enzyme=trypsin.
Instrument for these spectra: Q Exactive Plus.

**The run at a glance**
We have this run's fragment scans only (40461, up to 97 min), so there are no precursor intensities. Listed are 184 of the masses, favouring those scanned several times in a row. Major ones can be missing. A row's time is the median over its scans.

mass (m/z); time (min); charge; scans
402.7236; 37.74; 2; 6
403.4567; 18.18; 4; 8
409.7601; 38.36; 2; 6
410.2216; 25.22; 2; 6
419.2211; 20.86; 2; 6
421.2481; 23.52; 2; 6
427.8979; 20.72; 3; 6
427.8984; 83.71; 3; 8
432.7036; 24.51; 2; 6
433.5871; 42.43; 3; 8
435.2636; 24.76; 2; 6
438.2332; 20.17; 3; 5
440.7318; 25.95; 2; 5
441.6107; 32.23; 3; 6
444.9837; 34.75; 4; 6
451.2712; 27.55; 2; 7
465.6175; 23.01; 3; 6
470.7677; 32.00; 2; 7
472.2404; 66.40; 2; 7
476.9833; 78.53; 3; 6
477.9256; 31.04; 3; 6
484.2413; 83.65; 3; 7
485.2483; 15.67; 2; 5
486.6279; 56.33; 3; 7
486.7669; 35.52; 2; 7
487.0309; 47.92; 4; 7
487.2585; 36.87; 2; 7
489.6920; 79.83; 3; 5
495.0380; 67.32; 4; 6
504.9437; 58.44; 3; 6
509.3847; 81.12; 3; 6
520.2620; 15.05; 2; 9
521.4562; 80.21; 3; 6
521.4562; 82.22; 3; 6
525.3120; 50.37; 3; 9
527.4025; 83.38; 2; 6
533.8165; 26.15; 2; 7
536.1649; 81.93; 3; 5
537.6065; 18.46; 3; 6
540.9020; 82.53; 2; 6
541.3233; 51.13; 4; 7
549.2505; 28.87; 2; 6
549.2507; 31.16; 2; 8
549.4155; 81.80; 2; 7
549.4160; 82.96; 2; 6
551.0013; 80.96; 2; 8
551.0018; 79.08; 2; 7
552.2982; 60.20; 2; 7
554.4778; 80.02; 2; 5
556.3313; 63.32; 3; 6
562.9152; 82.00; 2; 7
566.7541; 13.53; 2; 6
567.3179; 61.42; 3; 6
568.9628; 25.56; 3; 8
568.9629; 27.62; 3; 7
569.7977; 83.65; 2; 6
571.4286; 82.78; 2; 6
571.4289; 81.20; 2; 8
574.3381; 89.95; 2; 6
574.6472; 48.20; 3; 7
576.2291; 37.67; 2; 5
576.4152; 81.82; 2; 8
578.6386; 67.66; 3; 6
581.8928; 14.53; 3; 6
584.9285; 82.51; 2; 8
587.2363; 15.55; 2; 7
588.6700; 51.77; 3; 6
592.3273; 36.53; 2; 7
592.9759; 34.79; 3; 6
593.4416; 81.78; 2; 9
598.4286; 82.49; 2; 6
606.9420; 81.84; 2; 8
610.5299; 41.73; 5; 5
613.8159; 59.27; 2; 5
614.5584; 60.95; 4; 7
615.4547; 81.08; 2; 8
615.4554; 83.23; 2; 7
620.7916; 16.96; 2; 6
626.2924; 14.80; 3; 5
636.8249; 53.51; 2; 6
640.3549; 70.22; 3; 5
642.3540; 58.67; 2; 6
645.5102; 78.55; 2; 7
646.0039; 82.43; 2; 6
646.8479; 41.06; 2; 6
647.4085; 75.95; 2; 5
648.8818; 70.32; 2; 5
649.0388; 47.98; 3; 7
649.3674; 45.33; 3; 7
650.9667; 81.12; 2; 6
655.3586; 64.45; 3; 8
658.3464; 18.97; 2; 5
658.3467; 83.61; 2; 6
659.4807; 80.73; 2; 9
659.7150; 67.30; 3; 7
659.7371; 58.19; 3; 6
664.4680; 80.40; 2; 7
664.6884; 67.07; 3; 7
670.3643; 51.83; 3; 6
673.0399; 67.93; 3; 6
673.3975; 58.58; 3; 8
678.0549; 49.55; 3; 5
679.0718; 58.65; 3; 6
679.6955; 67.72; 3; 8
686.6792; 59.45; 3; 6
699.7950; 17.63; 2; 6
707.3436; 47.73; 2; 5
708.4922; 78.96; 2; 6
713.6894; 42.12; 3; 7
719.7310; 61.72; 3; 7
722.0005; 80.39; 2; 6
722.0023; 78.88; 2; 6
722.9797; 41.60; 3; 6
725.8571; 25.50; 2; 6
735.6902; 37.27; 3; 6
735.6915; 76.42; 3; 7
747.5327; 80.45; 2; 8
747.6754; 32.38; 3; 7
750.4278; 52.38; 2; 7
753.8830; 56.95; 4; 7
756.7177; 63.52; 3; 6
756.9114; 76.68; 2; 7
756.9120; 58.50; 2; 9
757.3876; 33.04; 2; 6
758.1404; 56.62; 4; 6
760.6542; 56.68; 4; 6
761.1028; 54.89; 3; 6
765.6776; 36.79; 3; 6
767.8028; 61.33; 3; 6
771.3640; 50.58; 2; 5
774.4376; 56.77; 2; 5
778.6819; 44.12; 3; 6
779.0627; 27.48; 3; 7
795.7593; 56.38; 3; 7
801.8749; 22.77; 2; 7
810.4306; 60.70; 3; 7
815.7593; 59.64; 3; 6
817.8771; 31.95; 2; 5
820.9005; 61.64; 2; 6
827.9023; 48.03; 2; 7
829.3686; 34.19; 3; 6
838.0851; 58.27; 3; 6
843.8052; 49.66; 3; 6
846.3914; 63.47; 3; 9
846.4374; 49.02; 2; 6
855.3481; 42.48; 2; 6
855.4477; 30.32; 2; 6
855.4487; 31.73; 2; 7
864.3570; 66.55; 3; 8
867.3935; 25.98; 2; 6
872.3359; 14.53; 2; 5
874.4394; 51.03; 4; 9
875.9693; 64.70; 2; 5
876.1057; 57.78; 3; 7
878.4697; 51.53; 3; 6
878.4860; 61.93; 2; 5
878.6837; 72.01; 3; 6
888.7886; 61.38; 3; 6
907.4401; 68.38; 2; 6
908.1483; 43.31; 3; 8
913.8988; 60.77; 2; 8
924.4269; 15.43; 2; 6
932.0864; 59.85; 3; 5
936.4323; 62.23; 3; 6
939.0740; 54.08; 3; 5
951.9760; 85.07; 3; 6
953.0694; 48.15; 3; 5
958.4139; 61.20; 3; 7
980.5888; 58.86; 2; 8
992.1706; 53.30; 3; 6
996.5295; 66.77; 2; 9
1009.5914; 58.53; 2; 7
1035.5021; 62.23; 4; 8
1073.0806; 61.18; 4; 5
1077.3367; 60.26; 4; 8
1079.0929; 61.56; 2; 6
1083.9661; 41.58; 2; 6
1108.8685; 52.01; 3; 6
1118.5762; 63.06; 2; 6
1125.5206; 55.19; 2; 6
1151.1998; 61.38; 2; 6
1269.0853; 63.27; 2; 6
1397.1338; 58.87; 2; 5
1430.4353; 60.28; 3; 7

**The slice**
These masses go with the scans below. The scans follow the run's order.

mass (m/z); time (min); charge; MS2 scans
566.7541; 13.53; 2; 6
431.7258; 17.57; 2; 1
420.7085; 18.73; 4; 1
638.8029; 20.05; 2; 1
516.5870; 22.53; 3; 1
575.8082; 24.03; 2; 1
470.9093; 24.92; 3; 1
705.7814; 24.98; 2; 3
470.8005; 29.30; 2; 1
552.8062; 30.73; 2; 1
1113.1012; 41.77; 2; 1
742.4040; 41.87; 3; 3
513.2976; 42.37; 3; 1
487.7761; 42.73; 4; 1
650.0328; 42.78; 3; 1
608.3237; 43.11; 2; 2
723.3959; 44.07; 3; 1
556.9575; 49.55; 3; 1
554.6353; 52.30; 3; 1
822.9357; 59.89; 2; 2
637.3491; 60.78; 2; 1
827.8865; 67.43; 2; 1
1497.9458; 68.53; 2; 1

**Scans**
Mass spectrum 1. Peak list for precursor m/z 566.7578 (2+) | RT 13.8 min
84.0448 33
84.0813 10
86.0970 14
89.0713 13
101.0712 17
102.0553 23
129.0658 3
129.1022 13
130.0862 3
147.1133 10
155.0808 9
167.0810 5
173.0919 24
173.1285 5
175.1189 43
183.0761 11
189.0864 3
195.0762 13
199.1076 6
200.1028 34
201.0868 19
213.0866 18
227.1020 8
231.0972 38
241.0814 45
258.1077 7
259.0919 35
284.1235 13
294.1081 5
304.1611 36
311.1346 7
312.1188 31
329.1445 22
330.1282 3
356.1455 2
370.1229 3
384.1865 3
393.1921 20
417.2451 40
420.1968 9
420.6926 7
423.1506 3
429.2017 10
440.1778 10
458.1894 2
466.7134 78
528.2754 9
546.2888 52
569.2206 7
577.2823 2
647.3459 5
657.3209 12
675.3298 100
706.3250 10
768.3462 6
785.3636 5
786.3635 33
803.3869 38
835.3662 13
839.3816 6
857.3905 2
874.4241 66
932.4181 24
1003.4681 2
Putative peptide: EEAQEEIER, 99%
Labelled peaks: Imm-E-H2O (84.0448) | Imm-L/I (86.0970) | Imm-Q (101.0712) | a1 (102.0553) | internal-EA-CO (173.0919) | y1 (175.1189) | internal-EA-H2O (183.0761) | internal-AQ (200.1028) | internal-EA (201.0868) | a2 (231.0972) | b2-H2O (241.0814) | internal-QE (258.1077) | b2 (259.0919) | y2 (304.1611) | internal-EAQ-H2O (311.1346) | b3-H2O (312.1188) | internal-EAQ (329.1445) | b3 (330.1282) | y6-H2O++ (393.1921) | y3 (417.2451) | y7-NH3++ (429.2017) | b4-H2O (440.1778) | b4 (458.1894) | y4-H2O (528.2754) | y4 (546.2888) | b5-H2O (569.2206) | y5-H2O (657.3209) | y5 (675.3298) | y6-NH3 (786.3635) | y6 (803.3869) | y7-NH3 (857.3905) | y7 (874.4241) | y8 (1003.4681)

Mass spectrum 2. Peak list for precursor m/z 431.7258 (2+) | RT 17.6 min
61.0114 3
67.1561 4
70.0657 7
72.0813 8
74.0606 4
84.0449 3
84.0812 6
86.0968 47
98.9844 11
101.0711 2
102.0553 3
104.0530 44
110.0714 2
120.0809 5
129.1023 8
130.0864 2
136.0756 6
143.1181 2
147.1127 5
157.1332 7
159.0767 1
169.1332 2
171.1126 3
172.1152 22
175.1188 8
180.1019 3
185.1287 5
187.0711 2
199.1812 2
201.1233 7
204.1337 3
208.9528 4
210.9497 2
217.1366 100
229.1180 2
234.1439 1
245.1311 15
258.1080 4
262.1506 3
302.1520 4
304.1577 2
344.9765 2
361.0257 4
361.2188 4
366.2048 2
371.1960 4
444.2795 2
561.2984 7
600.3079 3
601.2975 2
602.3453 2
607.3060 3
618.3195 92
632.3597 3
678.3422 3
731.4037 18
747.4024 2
Putative peptide: MLGEAVSR, 98%
Labelled peaks: Imm-V (72.0813) | Imm-E-H2O (84.0449) | Imm-L/I (86.0968) | Imm-E (102.0553) | Imm-M (104.0530) | internal-LG-CO (143.1181) | internal-GE-CO (159.0767) | internal-LG (171.1126) | y1 (175.1188) | internal-GE (187.0711) | a2 (217.1366) | b2 (245.1311) | internal-GEA (258.1080) | y2 (262.1506) | b3 (302.1520) | y3 (361.2188) | y7++ (366.2048) | y5 (561.2984) | y6-H2O (600.3079) | b6 (601.2975) | y6 (618.3195) | y7 (731.4037)

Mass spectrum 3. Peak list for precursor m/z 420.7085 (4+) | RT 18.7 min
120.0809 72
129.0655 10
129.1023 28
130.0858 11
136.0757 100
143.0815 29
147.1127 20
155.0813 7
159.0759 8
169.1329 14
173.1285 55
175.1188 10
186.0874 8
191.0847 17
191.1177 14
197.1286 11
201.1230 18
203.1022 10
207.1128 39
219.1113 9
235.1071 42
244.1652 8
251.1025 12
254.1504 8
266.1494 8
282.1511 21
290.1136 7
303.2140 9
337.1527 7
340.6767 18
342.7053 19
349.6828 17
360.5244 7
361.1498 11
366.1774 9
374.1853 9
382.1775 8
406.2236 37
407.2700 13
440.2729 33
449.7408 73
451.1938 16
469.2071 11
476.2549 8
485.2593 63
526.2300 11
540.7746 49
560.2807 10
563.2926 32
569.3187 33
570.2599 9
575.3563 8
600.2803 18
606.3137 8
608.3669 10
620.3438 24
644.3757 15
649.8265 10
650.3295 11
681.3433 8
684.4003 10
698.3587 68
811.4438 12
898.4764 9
Putative peptide: YAFSGGQASIEEHRK, 99%
Labelled peaks: Imm-F (120.0809) | y1-H2O (129.1023) | y1-NH3 (130.0858) | Imm-Y (136.0757) | y1 (147.1127) | internal-AS (159.0759) | internal-SI-CO (173.1285) | internal-GQ (186.0874) | internal-AF-CO (191.1177) | internal-SI (201.1230) | a2 (207.1128) | internal-AF (219.1113) | b2 (235.1071) | y2 (303.2140) | y5-H2O++ (340.6767) | y5++ (349.6828) | b3 (382.1775) | y6++ (406.2236) | y3 (440.2729) | y7++ (449.7408) | b4-H2O (451.1938) | b4 (469.2071) | y8-H2O++ (476.2549) | y8++ (485.2593) | b5 (526.2300) | y9-NH3++ (540.7746) | y4 (569.3187) | y11++ (606.3137) | y12++ (649.8265) | y12++ 13C (650.3295) | y5 (698.3587) | y6 (811.4438) | y7 (898.4764)

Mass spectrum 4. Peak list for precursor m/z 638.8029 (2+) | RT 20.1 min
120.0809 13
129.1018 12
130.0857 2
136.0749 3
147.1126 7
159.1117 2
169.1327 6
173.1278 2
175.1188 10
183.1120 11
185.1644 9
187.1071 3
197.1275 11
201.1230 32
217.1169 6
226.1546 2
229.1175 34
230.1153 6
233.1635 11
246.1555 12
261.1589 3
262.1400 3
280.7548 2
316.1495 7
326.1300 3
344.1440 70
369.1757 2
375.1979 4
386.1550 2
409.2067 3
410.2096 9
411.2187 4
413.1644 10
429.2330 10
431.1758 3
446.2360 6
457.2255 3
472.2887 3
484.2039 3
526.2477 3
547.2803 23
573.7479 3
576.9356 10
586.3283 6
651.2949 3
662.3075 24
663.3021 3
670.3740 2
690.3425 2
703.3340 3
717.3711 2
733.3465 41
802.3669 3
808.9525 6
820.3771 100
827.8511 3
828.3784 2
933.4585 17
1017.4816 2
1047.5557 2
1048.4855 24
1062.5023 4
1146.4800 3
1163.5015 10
Putative peptide: LDDLSADTAEAR, 99%
Labelled peaks: y1 (175.1188) | a2 (201.1230) | b2 (229.1175) | y2 (246.1555) | a3 (316.1495) | b3-H2O (326.1300) | b3 (344.1440) | y3 (375.1979) | a4 (429.2330) | internal-DDLS (431.1758) | y4 (446.2360) | b4 (457.2255) | b5-H2O (526.2477) | y5 (547.2803) | y11-NH3++ (573.7479) | y6 (662.3075) | y7 (733.3465) | y8-H2O (802.3669) | y8 (820.3771) | y9 (933.4585) | y10 (1048.4855) | y11-NH3 (1146.4800) | y11 (1163.5015)

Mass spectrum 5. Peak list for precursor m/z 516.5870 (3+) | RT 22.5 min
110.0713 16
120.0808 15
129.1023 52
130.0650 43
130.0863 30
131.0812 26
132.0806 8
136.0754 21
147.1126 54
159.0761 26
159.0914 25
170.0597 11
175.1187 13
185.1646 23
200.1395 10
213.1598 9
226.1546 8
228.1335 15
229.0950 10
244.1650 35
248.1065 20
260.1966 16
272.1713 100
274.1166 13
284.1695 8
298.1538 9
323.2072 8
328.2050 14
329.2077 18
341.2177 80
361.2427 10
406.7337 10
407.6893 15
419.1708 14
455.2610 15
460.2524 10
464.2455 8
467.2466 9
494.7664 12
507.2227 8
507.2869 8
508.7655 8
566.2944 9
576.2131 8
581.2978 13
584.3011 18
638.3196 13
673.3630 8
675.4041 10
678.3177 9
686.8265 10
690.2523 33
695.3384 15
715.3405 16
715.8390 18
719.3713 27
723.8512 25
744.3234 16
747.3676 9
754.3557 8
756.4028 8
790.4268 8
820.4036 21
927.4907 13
Putative peptide: TGNNSFDHNSLTLK, 99%
Labelled peaks: Imm-H (110.0713) | Imm-F (120.0808) | y1-H2O (129.1023) | y1-NH3 (130.0863) | a2 (131.0812) | y1 (147.1126) | b2 (159.0761) | y2 (260.1966) | y3 (361.2427) | y7++ (406.7337) | y8++ (464.2455) | y10++ (581.2978) | y11++ (638.3196) | y6 (675.4041) | y12-NH3++ (686.8265) | y12++ (695.3384) | y13-NH3++ (715.3405) | y13-NH3++ 13C (715.8390) | y13++ (723.8512) | y8 (927.4907)

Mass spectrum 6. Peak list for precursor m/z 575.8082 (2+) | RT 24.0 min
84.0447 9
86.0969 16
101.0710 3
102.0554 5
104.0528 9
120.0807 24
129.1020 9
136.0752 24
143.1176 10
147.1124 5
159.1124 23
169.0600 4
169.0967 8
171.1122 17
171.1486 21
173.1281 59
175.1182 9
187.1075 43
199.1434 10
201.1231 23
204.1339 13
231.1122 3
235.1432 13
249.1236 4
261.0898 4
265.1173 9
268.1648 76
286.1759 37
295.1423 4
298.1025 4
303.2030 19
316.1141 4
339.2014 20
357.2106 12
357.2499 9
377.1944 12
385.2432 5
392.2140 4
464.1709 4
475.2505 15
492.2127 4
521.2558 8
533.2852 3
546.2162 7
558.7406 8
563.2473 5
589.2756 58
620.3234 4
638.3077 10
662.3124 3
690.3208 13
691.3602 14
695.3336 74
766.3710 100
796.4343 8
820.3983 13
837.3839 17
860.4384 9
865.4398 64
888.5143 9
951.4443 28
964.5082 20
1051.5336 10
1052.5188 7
Putative peptide: VSVVAGYGDVGK, 99%
Labelled peaks: y1-H2O (129.1020) | Imm-Y (136.0752) | internal-VA-CO (143.1176) | y1 (147.1124) | a2 (159.1124) | b2-H2O (169.0967) | internal-VA (171.1122) | internal-VV-CO (171.1486) | b2 (187.1075) | internal-VV (199.1434) | y2 (204.1339) | b3-H2O (268.1648) | b3 (286.1759) | y3 (303.2030) | internal-SVVA (357.2106) | a4 (357.2499) | b4 (385.2432) | y5 (475.2505) | y6 (638.3077) | y7 (695.3336) | y8 (766.3710) | y9 (865.4398) | y10 (964.5082) | y11 (1051.5336)
Probably mixed in: EGEFTPDAMR, 2+, precursor 576.75. Ions: y1 (175.1182) | b3 (316.1141) | y3 (377.1944) | y5 (589.2756) | y6 (690.3208)

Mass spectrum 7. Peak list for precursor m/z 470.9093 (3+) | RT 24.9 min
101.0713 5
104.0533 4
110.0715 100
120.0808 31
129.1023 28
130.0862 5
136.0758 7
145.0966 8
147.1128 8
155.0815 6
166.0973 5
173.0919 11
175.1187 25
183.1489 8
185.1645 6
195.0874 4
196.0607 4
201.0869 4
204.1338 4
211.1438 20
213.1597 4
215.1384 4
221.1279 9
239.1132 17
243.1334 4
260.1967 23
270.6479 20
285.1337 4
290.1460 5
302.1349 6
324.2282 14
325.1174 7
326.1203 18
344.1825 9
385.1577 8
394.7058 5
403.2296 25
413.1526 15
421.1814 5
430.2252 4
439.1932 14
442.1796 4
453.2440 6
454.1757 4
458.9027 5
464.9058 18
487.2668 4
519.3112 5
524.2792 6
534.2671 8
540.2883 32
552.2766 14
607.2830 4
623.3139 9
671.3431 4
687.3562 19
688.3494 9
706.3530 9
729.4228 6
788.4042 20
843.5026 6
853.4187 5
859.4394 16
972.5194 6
Putative peptide: HTAEIATFHLDR, 99%
Labelled peaks: Imm-H (110.0715) | Imm-F (120.0808) | internal-TA-CO (145.0966) | internal-TA-H2O (155.0815) | internal-TA (173.0919) | y1 (175.1187) | internal-AE (201.0869) | internal-EI-CO (215.1384) | b2 (239.1132) | internal-EI (243.1334) | y4++ (270.6479) | internal-FH (285.1337) | y2 (290.1460) | internal-TAE (302.1349) | y5++ (344.1825) | y6++ (394.7058) | y3 (403.2296) | b4-H2O (421.1814) | y7++ (430.2252) | b4 (439.1932) | precursor-H2O+++ (464.9058) | a5 (524.2792) | b5-H2O (534.2671) | y4 (540.2883) | b5 (552.2766) | b6 (623.3139) | y5 (687.3562) | b7-H2O (706.3530) | y6 (788.4042) | b8-H2O (853.4187) | y7 (859.4394) | y8 (972.5194)

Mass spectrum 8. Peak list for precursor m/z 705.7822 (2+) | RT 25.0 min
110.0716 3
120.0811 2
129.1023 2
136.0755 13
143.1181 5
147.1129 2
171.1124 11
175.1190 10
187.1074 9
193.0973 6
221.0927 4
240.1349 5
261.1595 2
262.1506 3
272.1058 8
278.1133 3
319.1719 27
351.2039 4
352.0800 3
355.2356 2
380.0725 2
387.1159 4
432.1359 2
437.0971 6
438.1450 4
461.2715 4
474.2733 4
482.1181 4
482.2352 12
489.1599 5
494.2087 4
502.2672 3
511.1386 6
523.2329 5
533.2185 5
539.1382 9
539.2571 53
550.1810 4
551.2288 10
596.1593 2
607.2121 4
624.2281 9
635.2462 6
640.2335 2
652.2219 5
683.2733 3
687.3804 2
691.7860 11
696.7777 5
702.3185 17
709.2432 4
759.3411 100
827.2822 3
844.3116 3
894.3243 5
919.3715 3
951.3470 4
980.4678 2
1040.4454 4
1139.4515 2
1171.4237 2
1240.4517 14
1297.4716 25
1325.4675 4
Putative peptide: unassigned

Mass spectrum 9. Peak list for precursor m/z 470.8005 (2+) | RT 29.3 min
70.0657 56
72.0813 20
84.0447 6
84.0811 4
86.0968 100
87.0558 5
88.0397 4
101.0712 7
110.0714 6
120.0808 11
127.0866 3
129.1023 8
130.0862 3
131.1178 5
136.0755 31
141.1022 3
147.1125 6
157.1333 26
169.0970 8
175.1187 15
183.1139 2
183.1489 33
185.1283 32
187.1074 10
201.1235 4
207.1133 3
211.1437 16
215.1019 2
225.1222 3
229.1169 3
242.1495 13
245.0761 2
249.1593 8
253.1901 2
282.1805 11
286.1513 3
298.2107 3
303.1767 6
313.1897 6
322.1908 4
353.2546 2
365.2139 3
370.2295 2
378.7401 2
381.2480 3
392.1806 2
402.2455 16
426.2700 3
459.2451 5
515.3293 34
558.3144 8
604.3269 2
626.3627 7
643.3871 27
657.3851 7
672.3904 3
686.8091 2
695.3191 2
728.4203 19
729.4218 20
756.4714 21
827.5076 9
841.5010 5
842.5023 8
Putative peptide: LALQIVQR, 99%
Labelled peaks: Imm-V (72.0813) | Imm-Q-NH3 (84.0447) | Imm-L/I (86.0968) | Imm-Q (101.0712) | a2 (157.1333) | y1 (175.1187) | b2 (185.1283) | internal-LQ (242.1495) | y2-NH3 (286.1513) | b3 (298.2107) | y2 (303.1767) | y6-NH3++ (370.2295) | y6++ (378.7401) | y3 (402.2455) | b4 (426.2700) | y4 (515.3293) | y5-NH3 (626.3627) | y5 (643.3871) | y6 (756.4714) | y7 (827.5076)

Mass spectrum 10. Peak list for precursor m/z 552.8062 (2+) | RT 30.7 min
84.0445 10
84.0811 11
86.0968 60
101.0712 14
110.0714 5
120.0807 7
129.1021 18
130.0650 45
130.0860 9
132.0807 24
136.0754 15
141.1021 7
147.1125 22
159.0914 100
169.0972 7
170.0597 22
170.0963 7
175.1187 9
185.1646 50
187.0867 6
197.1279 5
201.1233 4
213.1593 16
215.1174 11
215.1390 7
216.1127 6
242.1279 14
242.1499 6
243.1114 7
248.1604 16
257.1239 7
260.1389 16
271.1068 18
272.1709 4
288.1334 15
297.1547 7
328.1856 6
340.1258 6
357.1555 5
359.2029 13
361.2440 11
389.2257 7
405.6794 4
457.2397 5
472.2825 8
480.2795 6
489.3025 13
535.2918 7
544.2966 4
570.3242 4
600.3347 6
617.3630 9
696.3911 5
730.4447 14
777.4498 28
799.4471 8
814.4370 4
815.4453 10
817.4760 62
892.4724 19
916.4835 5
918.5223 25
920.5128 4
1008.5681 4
Putative peptide: WTSLQQLTK, 99%
Labelled peaks: Imm-Q-NH3 (84.0445) | Imm-K-NH3 (84.0811) | Imm-L/I (86.0968) | Imm-Q (101.0712) | y1-H2O (129.1021) | y1-NH3 (130.0860) | y1 (147.1125) | Imm-W (159.0914) | internal-LT-H2O (197.1279) | internal-SL (201.1233) | internal-LT (215.1390) | internal-LQ (242.1499) | y2 (248.1604) | internal-QQ (257.1239) | a2 (260.1389) | b2 (288.1334) | b3-H2O (357.1555) | y3 (361.2440) | internal-SLQQ (457.2397) | y4 (489.3025) | precursor-NH3++ (544.2966) | y5-NH3 (600.3347) | y5 (617.3630) | y6 (730.4447) | y7 (817.4760) | y8 (918.5223)

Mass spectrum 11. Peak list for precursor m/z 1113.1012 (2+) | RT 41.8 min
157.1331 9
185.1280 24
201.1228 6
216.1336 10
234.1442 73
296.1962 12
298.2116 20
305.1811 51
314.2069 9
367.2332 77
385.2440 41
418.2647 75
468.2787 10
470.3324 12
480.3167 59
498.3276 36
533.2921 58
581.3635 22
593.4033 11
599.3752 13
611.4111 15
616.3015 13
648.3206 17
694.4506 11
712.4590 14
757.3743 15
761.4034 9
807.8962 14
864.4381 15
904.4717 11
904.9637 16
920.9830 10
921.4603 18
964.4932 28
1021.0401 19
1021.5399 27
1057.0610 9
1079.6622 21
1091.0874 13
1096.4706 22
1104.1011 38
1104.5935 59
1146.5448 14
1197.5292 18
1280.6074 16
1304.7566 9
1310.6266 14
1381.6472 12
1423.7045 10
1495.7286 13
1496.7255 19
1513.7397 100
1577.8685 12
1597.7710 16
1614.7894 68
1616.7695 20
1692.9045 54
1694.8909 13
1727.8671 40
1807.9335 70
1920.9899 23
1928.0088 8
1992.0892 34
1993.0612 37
Putative peptide: LALSIITPNRPQC(cam)LDDLASK, 99%
Labelled peaks: a2 (157.1331) | b2 (185.1280) | internal-LS (201.1228) | y2-H2O (216.1336) | y2 (234.1442) | internal-LSI-H2O (296.1962) | b3 (298.2116) | y3 (305.1811) | internal-LSI (314.2069) | b4-H2O (367.2332) | b4 (385.2440) | y4 (418.2647) | a5 (470.3324) | b5-H2O (480.3167) | b5 (498.3276) | y5 (533.2921) | b6-H2O (593.4033) | b6 (611.4111) | y6 (648.3206) | b7-H2O (694.4506) | b7 (712.4590) | y13++ (757.3743) | y7 (761.4034) | y14++ (807.8962) | y15++ (864.4381) | b16++ (904.4717) | y16++ (920.9830) | y17++ (964.4932) | y18++ (1021.0401) | y18++ 13C (1021.5399) | b10 (1079.6622) | precursor-H2O++ (1104.1011) | precursor-NH3++ (1104.5935) | y10 (1146.5448) | b12 (1304.7566) | y13-H2O (1495.7286) | y13-NH3 (1496.7255) | y13 (1513.7397) | b14 (1577.8685) | y14-NH3 (1597.7710) | y14 (1614.7894) | b15 (1692.9045) | y15 (1727.8671) | b16 (1807.9335)

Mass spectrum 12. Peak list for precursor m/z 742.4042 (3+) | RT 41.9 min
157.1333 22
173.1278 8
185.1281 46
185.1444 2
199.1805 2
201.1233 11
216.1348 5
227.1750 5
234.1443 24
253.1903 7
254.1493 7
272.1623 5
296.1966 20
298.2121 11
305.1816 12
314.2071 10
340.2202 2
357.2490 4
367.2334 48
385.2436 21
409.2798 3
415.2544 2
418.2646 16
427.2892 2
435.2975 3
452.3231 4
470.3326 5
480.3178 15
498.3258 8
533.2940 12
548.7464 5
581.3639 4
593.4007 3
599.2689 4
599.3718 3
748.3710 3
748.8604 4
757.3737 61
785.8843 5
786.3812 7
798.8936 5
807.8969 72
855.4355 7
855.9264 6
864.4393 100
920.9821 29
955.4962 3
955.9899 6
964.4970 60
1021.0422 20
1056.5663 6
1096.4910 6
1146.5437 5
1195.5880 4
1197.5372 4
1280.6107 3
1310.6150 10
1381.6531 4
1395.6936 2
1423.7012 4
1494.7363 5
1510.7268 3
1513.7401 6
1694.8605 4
The same neutral mass as scan 11, in a different charge state and at about the same time. The peaks in common include that scan's y10, y13, y13++, y14++, y15++, y16++, y17++ and y18++.
Putative peptide: LALSIITPNRPQC(cam)LDDLASK, 99%
Labelled peaks: a2 (157.1333) | b2 (185.1281) | internal-II-CO (199.1805) | y4-NH3++ (201.1233) | y2-H2O (216.1348) | internal-II (227.1750) | y2 (234.1443) | internal-ALS-H2O (254.1493) | internal-ALS (272.1623) | internal-LSI-H2O (296.1966) | b3 (298.2121) | y3 (305.1816) | internal-LSI (314.2071) | a4 (357.2490) | b4-H2O (367.2334) | b4 (385.2436) | internal-SIIT (415.2544) | y4 (418.2646) | internal-LSII (427.2892) | a5 (470.3326) | b5-H2O (480.3178) | b5 (498.3258) | y5 (533.2940) | b6-H2O (593.4007) | y13-H2O++ (748.3710) | y13-NH3++ (748.8604) | y13++ (757.3737) | y14-H2O++ (798.8936) | y14++ (807.8969) | y15-H2O++ (855.4355) | y15-NH3++ (855.9264) | y15++ (864.4393) | y16++ (920.9821) | y17-H2O++ (955.4962) | y17-NH3++ (955.9899) | y17++ (964.4970) | y18++ (1021.0422) | y19++ (1056.5663) | y10 (1146.5437) | y13 (1513.7401)

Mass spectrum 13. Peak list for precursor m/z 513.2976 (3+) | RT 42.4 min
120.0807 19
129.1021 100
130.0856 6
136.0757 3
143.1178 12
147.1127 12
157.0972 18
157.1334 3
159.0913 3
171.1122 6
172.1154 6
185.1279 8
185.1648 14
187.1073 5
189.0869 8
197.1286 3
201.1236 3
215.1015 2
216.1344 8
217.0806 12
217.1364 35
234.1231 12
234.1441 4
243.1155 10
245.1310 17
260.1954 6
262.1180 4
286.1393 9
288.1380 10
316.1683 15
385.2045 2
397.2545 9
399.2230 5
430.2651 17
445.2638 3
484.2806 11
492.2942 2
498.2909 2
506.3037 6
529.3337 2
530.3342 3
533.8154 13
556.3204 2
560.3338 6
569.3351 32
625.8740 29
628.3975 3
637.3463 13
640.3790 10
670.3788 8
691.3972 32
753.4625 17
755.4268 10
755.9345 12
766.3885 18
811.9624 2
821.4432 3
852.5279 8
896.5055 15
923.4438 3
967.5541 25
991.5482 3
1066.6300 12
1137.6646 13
Putative peptide: GVMLAVDVIKDHLK, 99%
Labelled peaks: a2 (129.1021) | y1-NH3 (130.0856) | internal-AV-CO (143.1178) | y1 (147.1127) | b2 (157.0972) | internal-LA-CO (157.1334) | internal-AV (171.1122) | internal-LA (185.1279) | internal-VD-CO (187.1073) | internal-VD (215.1015) | internal-ML-CO (217.1364) | internal-ML (245.1310) | y2 (260.1954) | internal-AVD (286.1393) | b3 (288.1380) | internal-MLA (316.1683) | y3 (397.2545) | internal-LAVD (399.2230) | y8++ (484.2806) | y9++ (533.8154) | y10-H2O++ (560.3338) | y10++ (569.3351) | y11++ (625.8740) | y5 (640.3790) | y12++ (691.3972) | y6 (753.4625) | y7 (852.5279) | y8 (967.5541) | y9 (1066.6300) | y10 (1137.6646)

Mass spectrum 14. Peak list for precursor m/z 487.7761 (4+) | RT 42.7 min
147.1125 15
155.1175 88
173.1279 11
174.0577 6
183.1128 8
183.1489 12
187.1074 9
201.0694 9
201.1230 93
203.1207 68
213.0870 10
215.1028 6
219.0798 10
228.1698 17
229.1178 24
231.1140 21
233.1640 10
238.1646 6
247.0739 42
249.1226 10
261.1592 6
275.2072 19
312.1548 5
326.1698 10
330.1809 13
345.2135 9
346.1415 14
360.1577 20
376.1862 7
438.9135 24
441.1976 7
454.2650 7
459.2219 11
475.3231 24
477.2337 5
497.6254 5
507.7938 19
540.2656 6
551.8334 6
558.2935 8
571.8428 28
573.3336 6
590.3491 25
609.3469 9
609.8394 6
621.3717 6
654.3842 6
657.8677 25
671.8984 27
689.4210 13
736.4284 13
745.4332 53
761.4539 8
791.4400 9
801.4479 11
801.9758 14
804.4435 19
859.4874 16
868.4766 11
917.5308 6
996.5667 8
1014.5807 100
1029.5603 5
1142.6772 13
Putative peptide: VMDLFTVKPIDAE(me)SIKK, 85% / anything else, 15%
Labelled peaks: y1 (147.1125) | internal-TV-CO (173.1279) | internal-TV-H2O (183.1128) | internal-AE(me)-CO (187.1074) | internal-TV (201.1230) | a2 (203.1207) | internal-AE(me) (215.1028) | internal-MD-CO (219.0798) | internal-VK (228.1698) | internal-DL (229.1178) | b2 (231.1140) | internal-LF-CO (233.1640) | y4++ (238.1646) | internal-MD (247.0739) | internal-FT (249.1226) | internal-LF (261.1592) | y2 (275.2072) | internal-PID (326.1698) | y6++ (345.2135) | b3 (346.1415) | internal-MDL (360.1577) | internal-DLF (376.1862) | internal-KPID (454.2650) | b4 (459.2219) | y4 (475.3231) | internal-DLFT (477.2337) | y9++ (507.7938) | internal-PIDAE(me) (540.2656) | y10++ (571.8428) | y15+++ (573.3336) | y11++ (621.3717) | y12++ (671.8984) | y6 (689.4210) | y13-H2O++ (736.4284) | y13++ (745.4332) | y14++ (801.9758) | y7 (804.4435) | y15++ (859.4874) | y8 (917.5308) | y9-H2O (996.5667) | y9 (1014.5807) | y10 (1142.6772)

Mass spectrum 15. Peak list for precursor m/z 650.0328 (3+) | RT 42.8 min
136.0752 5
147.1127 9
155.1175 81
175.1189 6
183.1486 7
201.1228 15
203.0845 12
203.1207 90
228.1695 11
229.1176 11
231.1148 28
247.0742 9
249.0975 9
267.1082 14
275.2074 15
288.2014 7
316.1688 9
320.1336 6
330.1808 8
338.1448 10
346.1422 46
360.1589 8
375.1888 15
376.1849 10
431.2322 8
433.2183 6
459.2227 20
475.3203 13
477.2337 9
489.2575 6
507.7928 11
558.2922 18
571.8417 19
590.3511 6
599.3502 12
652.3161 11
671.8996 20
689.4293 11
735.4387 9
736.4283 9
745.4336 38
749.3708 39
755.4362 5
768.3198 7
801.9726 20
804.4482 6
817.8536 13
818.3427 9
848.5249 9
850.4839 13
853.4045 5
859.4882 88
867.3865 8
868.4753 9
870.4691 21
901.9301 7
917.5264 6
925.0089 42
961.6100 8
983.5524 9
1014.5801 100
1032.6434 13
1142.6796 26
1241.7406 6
The same neutral mass as scan 14, in a different charge state and at about the same time. The peaks in common include scan 14's y9, y9++, y10, y10++, y12++, y13++, y14++ and y15++.
Putative peptide: VMDLFTVKPIDAE(me)SIKK, 70% / VMDLFTVKPID(me)AESIKK, 20%
Labelled peaks, taking the likeliest candidate: y1 (147.1127) | internal-TV (201.1228) | a2 (203.1207) | internal-VK (228.1695) | internal-DL (229.1176) | b2 (231.1148) | internal-MD (247.0742) | y2 (275.2074) | b3 (346.1422) | internal-MDL (360.1589) | internal-DLF (376.1849) | a4 (431.2322) | b4 (459.2227) | y4 (475.3203) | internal-DLFT (477.2337) | y9++ (507.7928) | y10++ (571.8417) | y12++ (671.8996) | y13-H2O++ (736.4283) | y13++ (745.4336) | y14++ (801.9726) | y7 (804.4482) | y15-H2O++ (850.4839) | y15++ (859.4882) | y8 (917.5264) | y16++ (925.0089) | y9 (1014.5801) | y10 (1142.6796) | y11 (1241.7406)

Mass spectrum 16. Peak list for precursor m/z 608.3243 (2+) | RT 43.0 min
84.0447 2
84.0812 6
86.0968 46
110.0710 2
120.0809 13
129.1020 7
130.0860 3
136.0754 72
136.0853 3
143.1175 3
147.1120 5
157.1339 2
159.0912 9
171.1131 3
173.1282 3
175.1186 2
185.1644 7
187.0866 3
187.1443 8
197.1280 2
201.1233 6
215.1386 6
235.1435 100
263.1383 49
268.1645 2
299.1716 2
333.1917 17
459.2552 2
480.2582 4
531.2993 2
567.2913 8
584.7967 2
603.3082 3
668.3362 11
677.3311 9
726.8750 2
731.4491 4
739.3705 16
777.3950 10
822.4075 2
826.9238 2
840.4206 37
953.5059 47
Putative peptide: YVITATSFWK, 99%
Labelled peaks: Imm-K-NH3 (84.0812) | Imm-L/I (86.0968) | Imm-F (120.0809) | y1-H2O (129.1020) | y1-NH3 (130.0860) | Imm-Y (136.0754) | y1 (147.1120) | Imm-W (159.0912) | internal-IT-CO (187.1443) | internal-IT-H2O (197.1280) | internal-IT (215.1386) | a2 (235.1435) | b2 (263.1383) | y2 (333.1917) | b4-H2O (459.2552) | y3 (480.2582) | y4 (567.2913) | y5 (668.3362) | y6 (739.3705) | y7-H2O (822.4075) | y7 (840.4206) | y8 (953.5059)

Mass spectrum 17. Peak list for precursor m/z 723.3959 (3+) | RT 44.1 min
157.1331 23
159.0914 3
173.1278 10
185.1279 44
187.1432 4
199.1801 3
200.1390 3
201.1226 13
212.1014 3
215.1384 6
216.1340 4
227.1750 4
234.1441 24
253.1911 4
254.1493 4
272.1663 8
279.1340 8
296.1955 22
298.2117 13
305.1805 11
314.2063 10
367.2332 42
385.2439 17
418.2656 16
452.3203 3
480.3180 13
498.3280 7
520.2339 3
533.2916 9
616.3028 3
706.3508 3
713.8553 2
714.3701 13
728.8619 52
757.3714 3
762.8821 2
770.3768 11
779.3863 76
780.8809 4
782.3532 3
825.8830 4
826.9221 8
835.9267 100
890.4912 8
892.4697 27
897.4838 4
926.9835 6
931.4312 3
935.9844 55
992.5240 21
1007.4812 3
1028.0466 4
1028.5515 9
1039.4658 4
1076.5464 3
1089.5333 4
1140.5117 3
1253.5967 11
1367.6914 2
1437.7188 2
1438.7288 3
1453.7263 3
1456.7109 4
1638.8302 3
Relative to scan 11, this peptide measures about 57.02 Da lighter. Shared peaks include that scan's b2, b3, b4, b5, y2, y3, y4 and y5. Shifted by that mass, divided by the ion's charge: scan 11's y13 to 1456.7109, y13++ to 728.8619, y14++ to 779.3863, y15++ to 835.9267, y16++ to 892.4697.
Putative peptide: LALSIITPNRPQCLDDLASK, 99%
Labelled peaks: a2 (157.1331) | b2 (185.1279) | internal-IT-CO (187.1432) | internal-II-CO (199.1801) | y4-NH3++ (201.1226) | internal-PN (212.1014) | internal-IT (215.1384) | y2-H2O (216.1340) | internal-II (227.1750) | y2 (234.1441) | internal-LSI-H2O (296.1955) | b3 (298.2117) | y3 (305.1805) | internal-LSI (314.2063) | b4-H2O (367.2332) | b4 (385.2439) | y4 (418.2656) | b5-H2O (480.3180) | b5 (498.3280) | y5 (533.2916) | y13++ (728.8619) | y14-H2O++ (770.3768) | y14++ (779.3863) | y15-H2O++ (826.9221) | y15++ (835.9267) | y16++ (892.4697) | y17-H2O++ (926.9835) | y17++ (935.9844) | y18++ (992.5240) | y19++ (1028.0466) | y19++ 13C (1028.5515) | y13 (1456.7109)

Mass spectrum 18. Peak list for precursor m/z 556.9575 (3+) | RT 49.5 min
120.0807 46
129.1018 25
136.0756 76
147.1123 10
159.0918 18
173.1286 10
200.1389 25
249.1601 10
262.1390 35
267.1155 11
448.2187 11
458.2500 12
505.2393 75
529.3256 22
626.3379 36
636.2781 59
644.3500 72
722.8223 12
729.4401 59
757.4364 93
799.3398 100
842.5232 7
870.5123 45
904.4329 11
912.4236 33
Putative peptide: RPFGVSILYMGWDK, 80% / RPFGVSLLYMGWDK, 20%
Labelled peaks, taking the likeliest candidate: Imm-F (120.0807) | y1-H2O (129.1018) | Imm-Y (136.0756) | y1 (147.1123) | Imm-W (159.0918) | y2 (262.1390) | y3 (448.2187) | b4 (458.2500) | y4 (505.2393) | b6-H2O (626.3379) | y5 (636.2781) | b6 (644.3500) | a7 (729.4401) | b7 (757.4364) | y6 (799.3398) | a8 (842.5232) | b8 (870.5123) | y7 (912.4236)

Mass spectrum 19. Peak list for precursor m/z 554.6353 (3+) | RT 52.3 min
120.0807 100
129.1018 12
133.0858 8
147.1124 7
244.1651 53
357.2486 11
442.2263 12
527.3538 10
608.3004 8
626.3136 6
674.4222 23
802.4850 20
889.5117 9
Putative peptide: QVDVPSFSGAFGILPK, 99%
Labelled peaks: Imm-F (120.0807) | y1-H2O (129.1018) | y1 (147.1124) | y2 (244.1651) | y3 (357.2486) | b4 (442.2263) | y5 (527.3538) | b6-H2O (608.3004) | b6 (626.3136) | y6 (674.4222) | y8 (802.4850) | y9 (889.5117)

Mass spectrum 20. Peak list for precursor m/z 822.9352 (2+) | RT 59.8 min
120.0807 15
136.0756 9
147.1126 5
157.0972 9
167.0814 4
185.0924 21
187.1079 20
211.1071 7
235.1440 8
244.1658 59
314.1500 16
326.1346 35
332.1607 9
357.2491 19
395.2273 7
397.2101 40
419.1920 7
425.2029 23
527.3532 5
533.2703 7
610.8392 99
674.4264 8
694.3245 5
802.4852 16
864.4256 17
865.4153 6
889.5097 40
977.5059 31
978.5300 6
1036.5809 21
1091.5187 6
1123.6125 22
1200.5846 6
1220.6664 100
Relative to scan 19, this peptide measures about 17.03 Da lighter. Shared peaks include that scan's y1, y2, y3, y5, y6, y8 and y9. Shifted by that mass: scan 19's b4 to 425.2029.
Putative peptide: (pyro)-QVDVPSFSGAFGILPK, 99%
Labelled peaks: Imm-F (120.0807) | y1 (147.1126) | internal-PS-CO (157.0972) | internal-PS-H2O (167.0814) | internal-PS (185.0924) | b2 (211.1071) | y2 (244.1658) | internal-PSF-H2O (314.1500) | b3 (326.1346) | internal-PSF (332.1607) | y3 (357.2491) | a4 (397.2101) | internal-PSFS (419.1920) | b4 (425.2029) | y5 (527.3532) | y12++ (610.8392) | y6 (674.4264) | y8 (802.4852) | y9 (889.5097) | y10 (1036.5809) | y11 (1123.6125) | y12 (1220.6664)

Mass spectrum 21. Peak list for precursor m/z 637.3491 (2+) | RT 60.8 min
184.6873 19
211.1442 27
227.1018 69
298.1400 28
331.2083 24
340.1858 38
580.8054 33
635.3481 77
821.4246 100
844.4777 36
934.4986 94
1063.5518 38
Putative peptide: LPELWAELFR, 95%
Labelled peaks: b2 (211.1442) | internal-PE (227.1018) | b3 (340.1858) | y9++ (580.8054) | y5 (635.3481) | y6 (821.4246) | y7 (934.4986) | y8 (1063.5518)

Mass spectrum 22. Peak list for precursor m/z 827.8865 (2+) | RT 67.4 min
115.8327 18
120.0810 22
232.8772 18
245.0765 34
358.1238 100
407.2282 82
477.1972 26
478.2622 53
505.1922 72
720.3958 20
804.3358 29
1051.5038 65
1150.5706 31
Putative peptide: (ac)-AEDFVEAMLEAPYK, 99%
Labelled peaks: Imm-F (120.0810) | internal-ED (245.0765) | b3 (358.1238) | y3 (407.2282) | a4 (477.1972) | y4 (478.2622) | b4 (505.1922) | y6 (720.3958) | b7 (804.3358) | y9 (1051.5038) | y10 (1150.5706)

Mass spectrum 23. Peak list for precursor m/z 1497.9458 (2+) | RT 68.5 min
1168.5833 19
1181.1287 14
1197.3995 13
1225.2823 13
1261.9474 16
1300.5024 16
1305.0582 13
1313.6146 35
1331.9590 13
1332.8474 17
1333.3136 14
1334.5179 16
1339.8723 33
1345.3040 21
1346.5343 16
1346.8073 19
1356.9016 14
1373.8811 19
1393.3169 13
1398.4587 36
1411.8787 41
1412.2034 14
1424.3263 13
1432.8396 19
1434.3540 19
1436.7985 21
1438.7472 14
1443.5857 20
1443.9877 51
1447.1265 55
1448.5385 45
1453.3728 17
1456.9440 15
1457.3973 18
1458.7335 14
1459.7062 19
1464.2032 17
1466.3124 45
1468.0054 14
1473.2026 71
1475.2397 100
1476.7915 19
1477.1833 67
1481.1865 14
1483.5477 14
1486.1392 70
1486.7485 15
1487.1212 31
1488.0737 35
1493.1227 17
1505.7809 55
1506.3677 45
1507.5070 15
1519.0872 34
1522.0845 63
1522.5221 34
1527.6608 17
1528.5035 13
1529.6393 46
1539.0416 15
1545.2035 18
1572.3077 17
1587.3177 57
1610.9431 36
Putative peptide: unknown

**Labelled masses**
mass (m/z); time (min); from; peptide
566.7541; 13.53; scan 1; EEAQEEIER
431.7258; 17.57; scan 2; MLGEAVSR
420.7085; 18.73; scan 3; YAFSGGQASIEEHRK
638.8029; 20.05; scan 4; LDDLSADTAEAR
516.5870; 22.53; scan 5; TGNNSFDHNSLTLK
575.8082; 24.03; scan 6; VSVVAGYGDVGK
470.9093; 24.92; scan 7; HTAEIATFHLDR
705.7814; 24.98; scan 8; unknown
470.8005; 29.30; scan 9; LALQIVQR
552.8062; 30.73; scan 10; WTSLQQLTK
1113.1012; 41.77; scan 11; LALSIITPNRPQC(cam)LDDLASK
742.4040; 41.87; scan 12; LALSIITPNRPQC(cam)LDDLASK
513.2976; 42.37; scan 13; GVMLAVDVIKDHLK
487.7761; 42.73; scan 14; VMDLFTVKPIDAE(me)SIKK
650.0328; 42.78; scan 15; VMDLFTVKPIDAE(me)SIKK (site uncertain)
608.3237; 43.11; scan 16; YVITATSFWK
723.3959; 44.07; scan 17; LALSIITPNRPQCLDDLASK
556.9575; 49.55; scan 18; RPFGVSILYMGWDK (I or L uncertain)
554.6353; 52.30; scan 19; QVDVPSFSGAFGILPK
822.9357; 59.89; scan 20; (pyro)-QVDVPSFSGAFGILPK
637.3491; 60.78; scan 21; LPELWAELFR
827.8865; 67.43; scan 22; (ac)-AEDFVEAMLEAPYK
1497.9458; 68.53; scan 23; unknown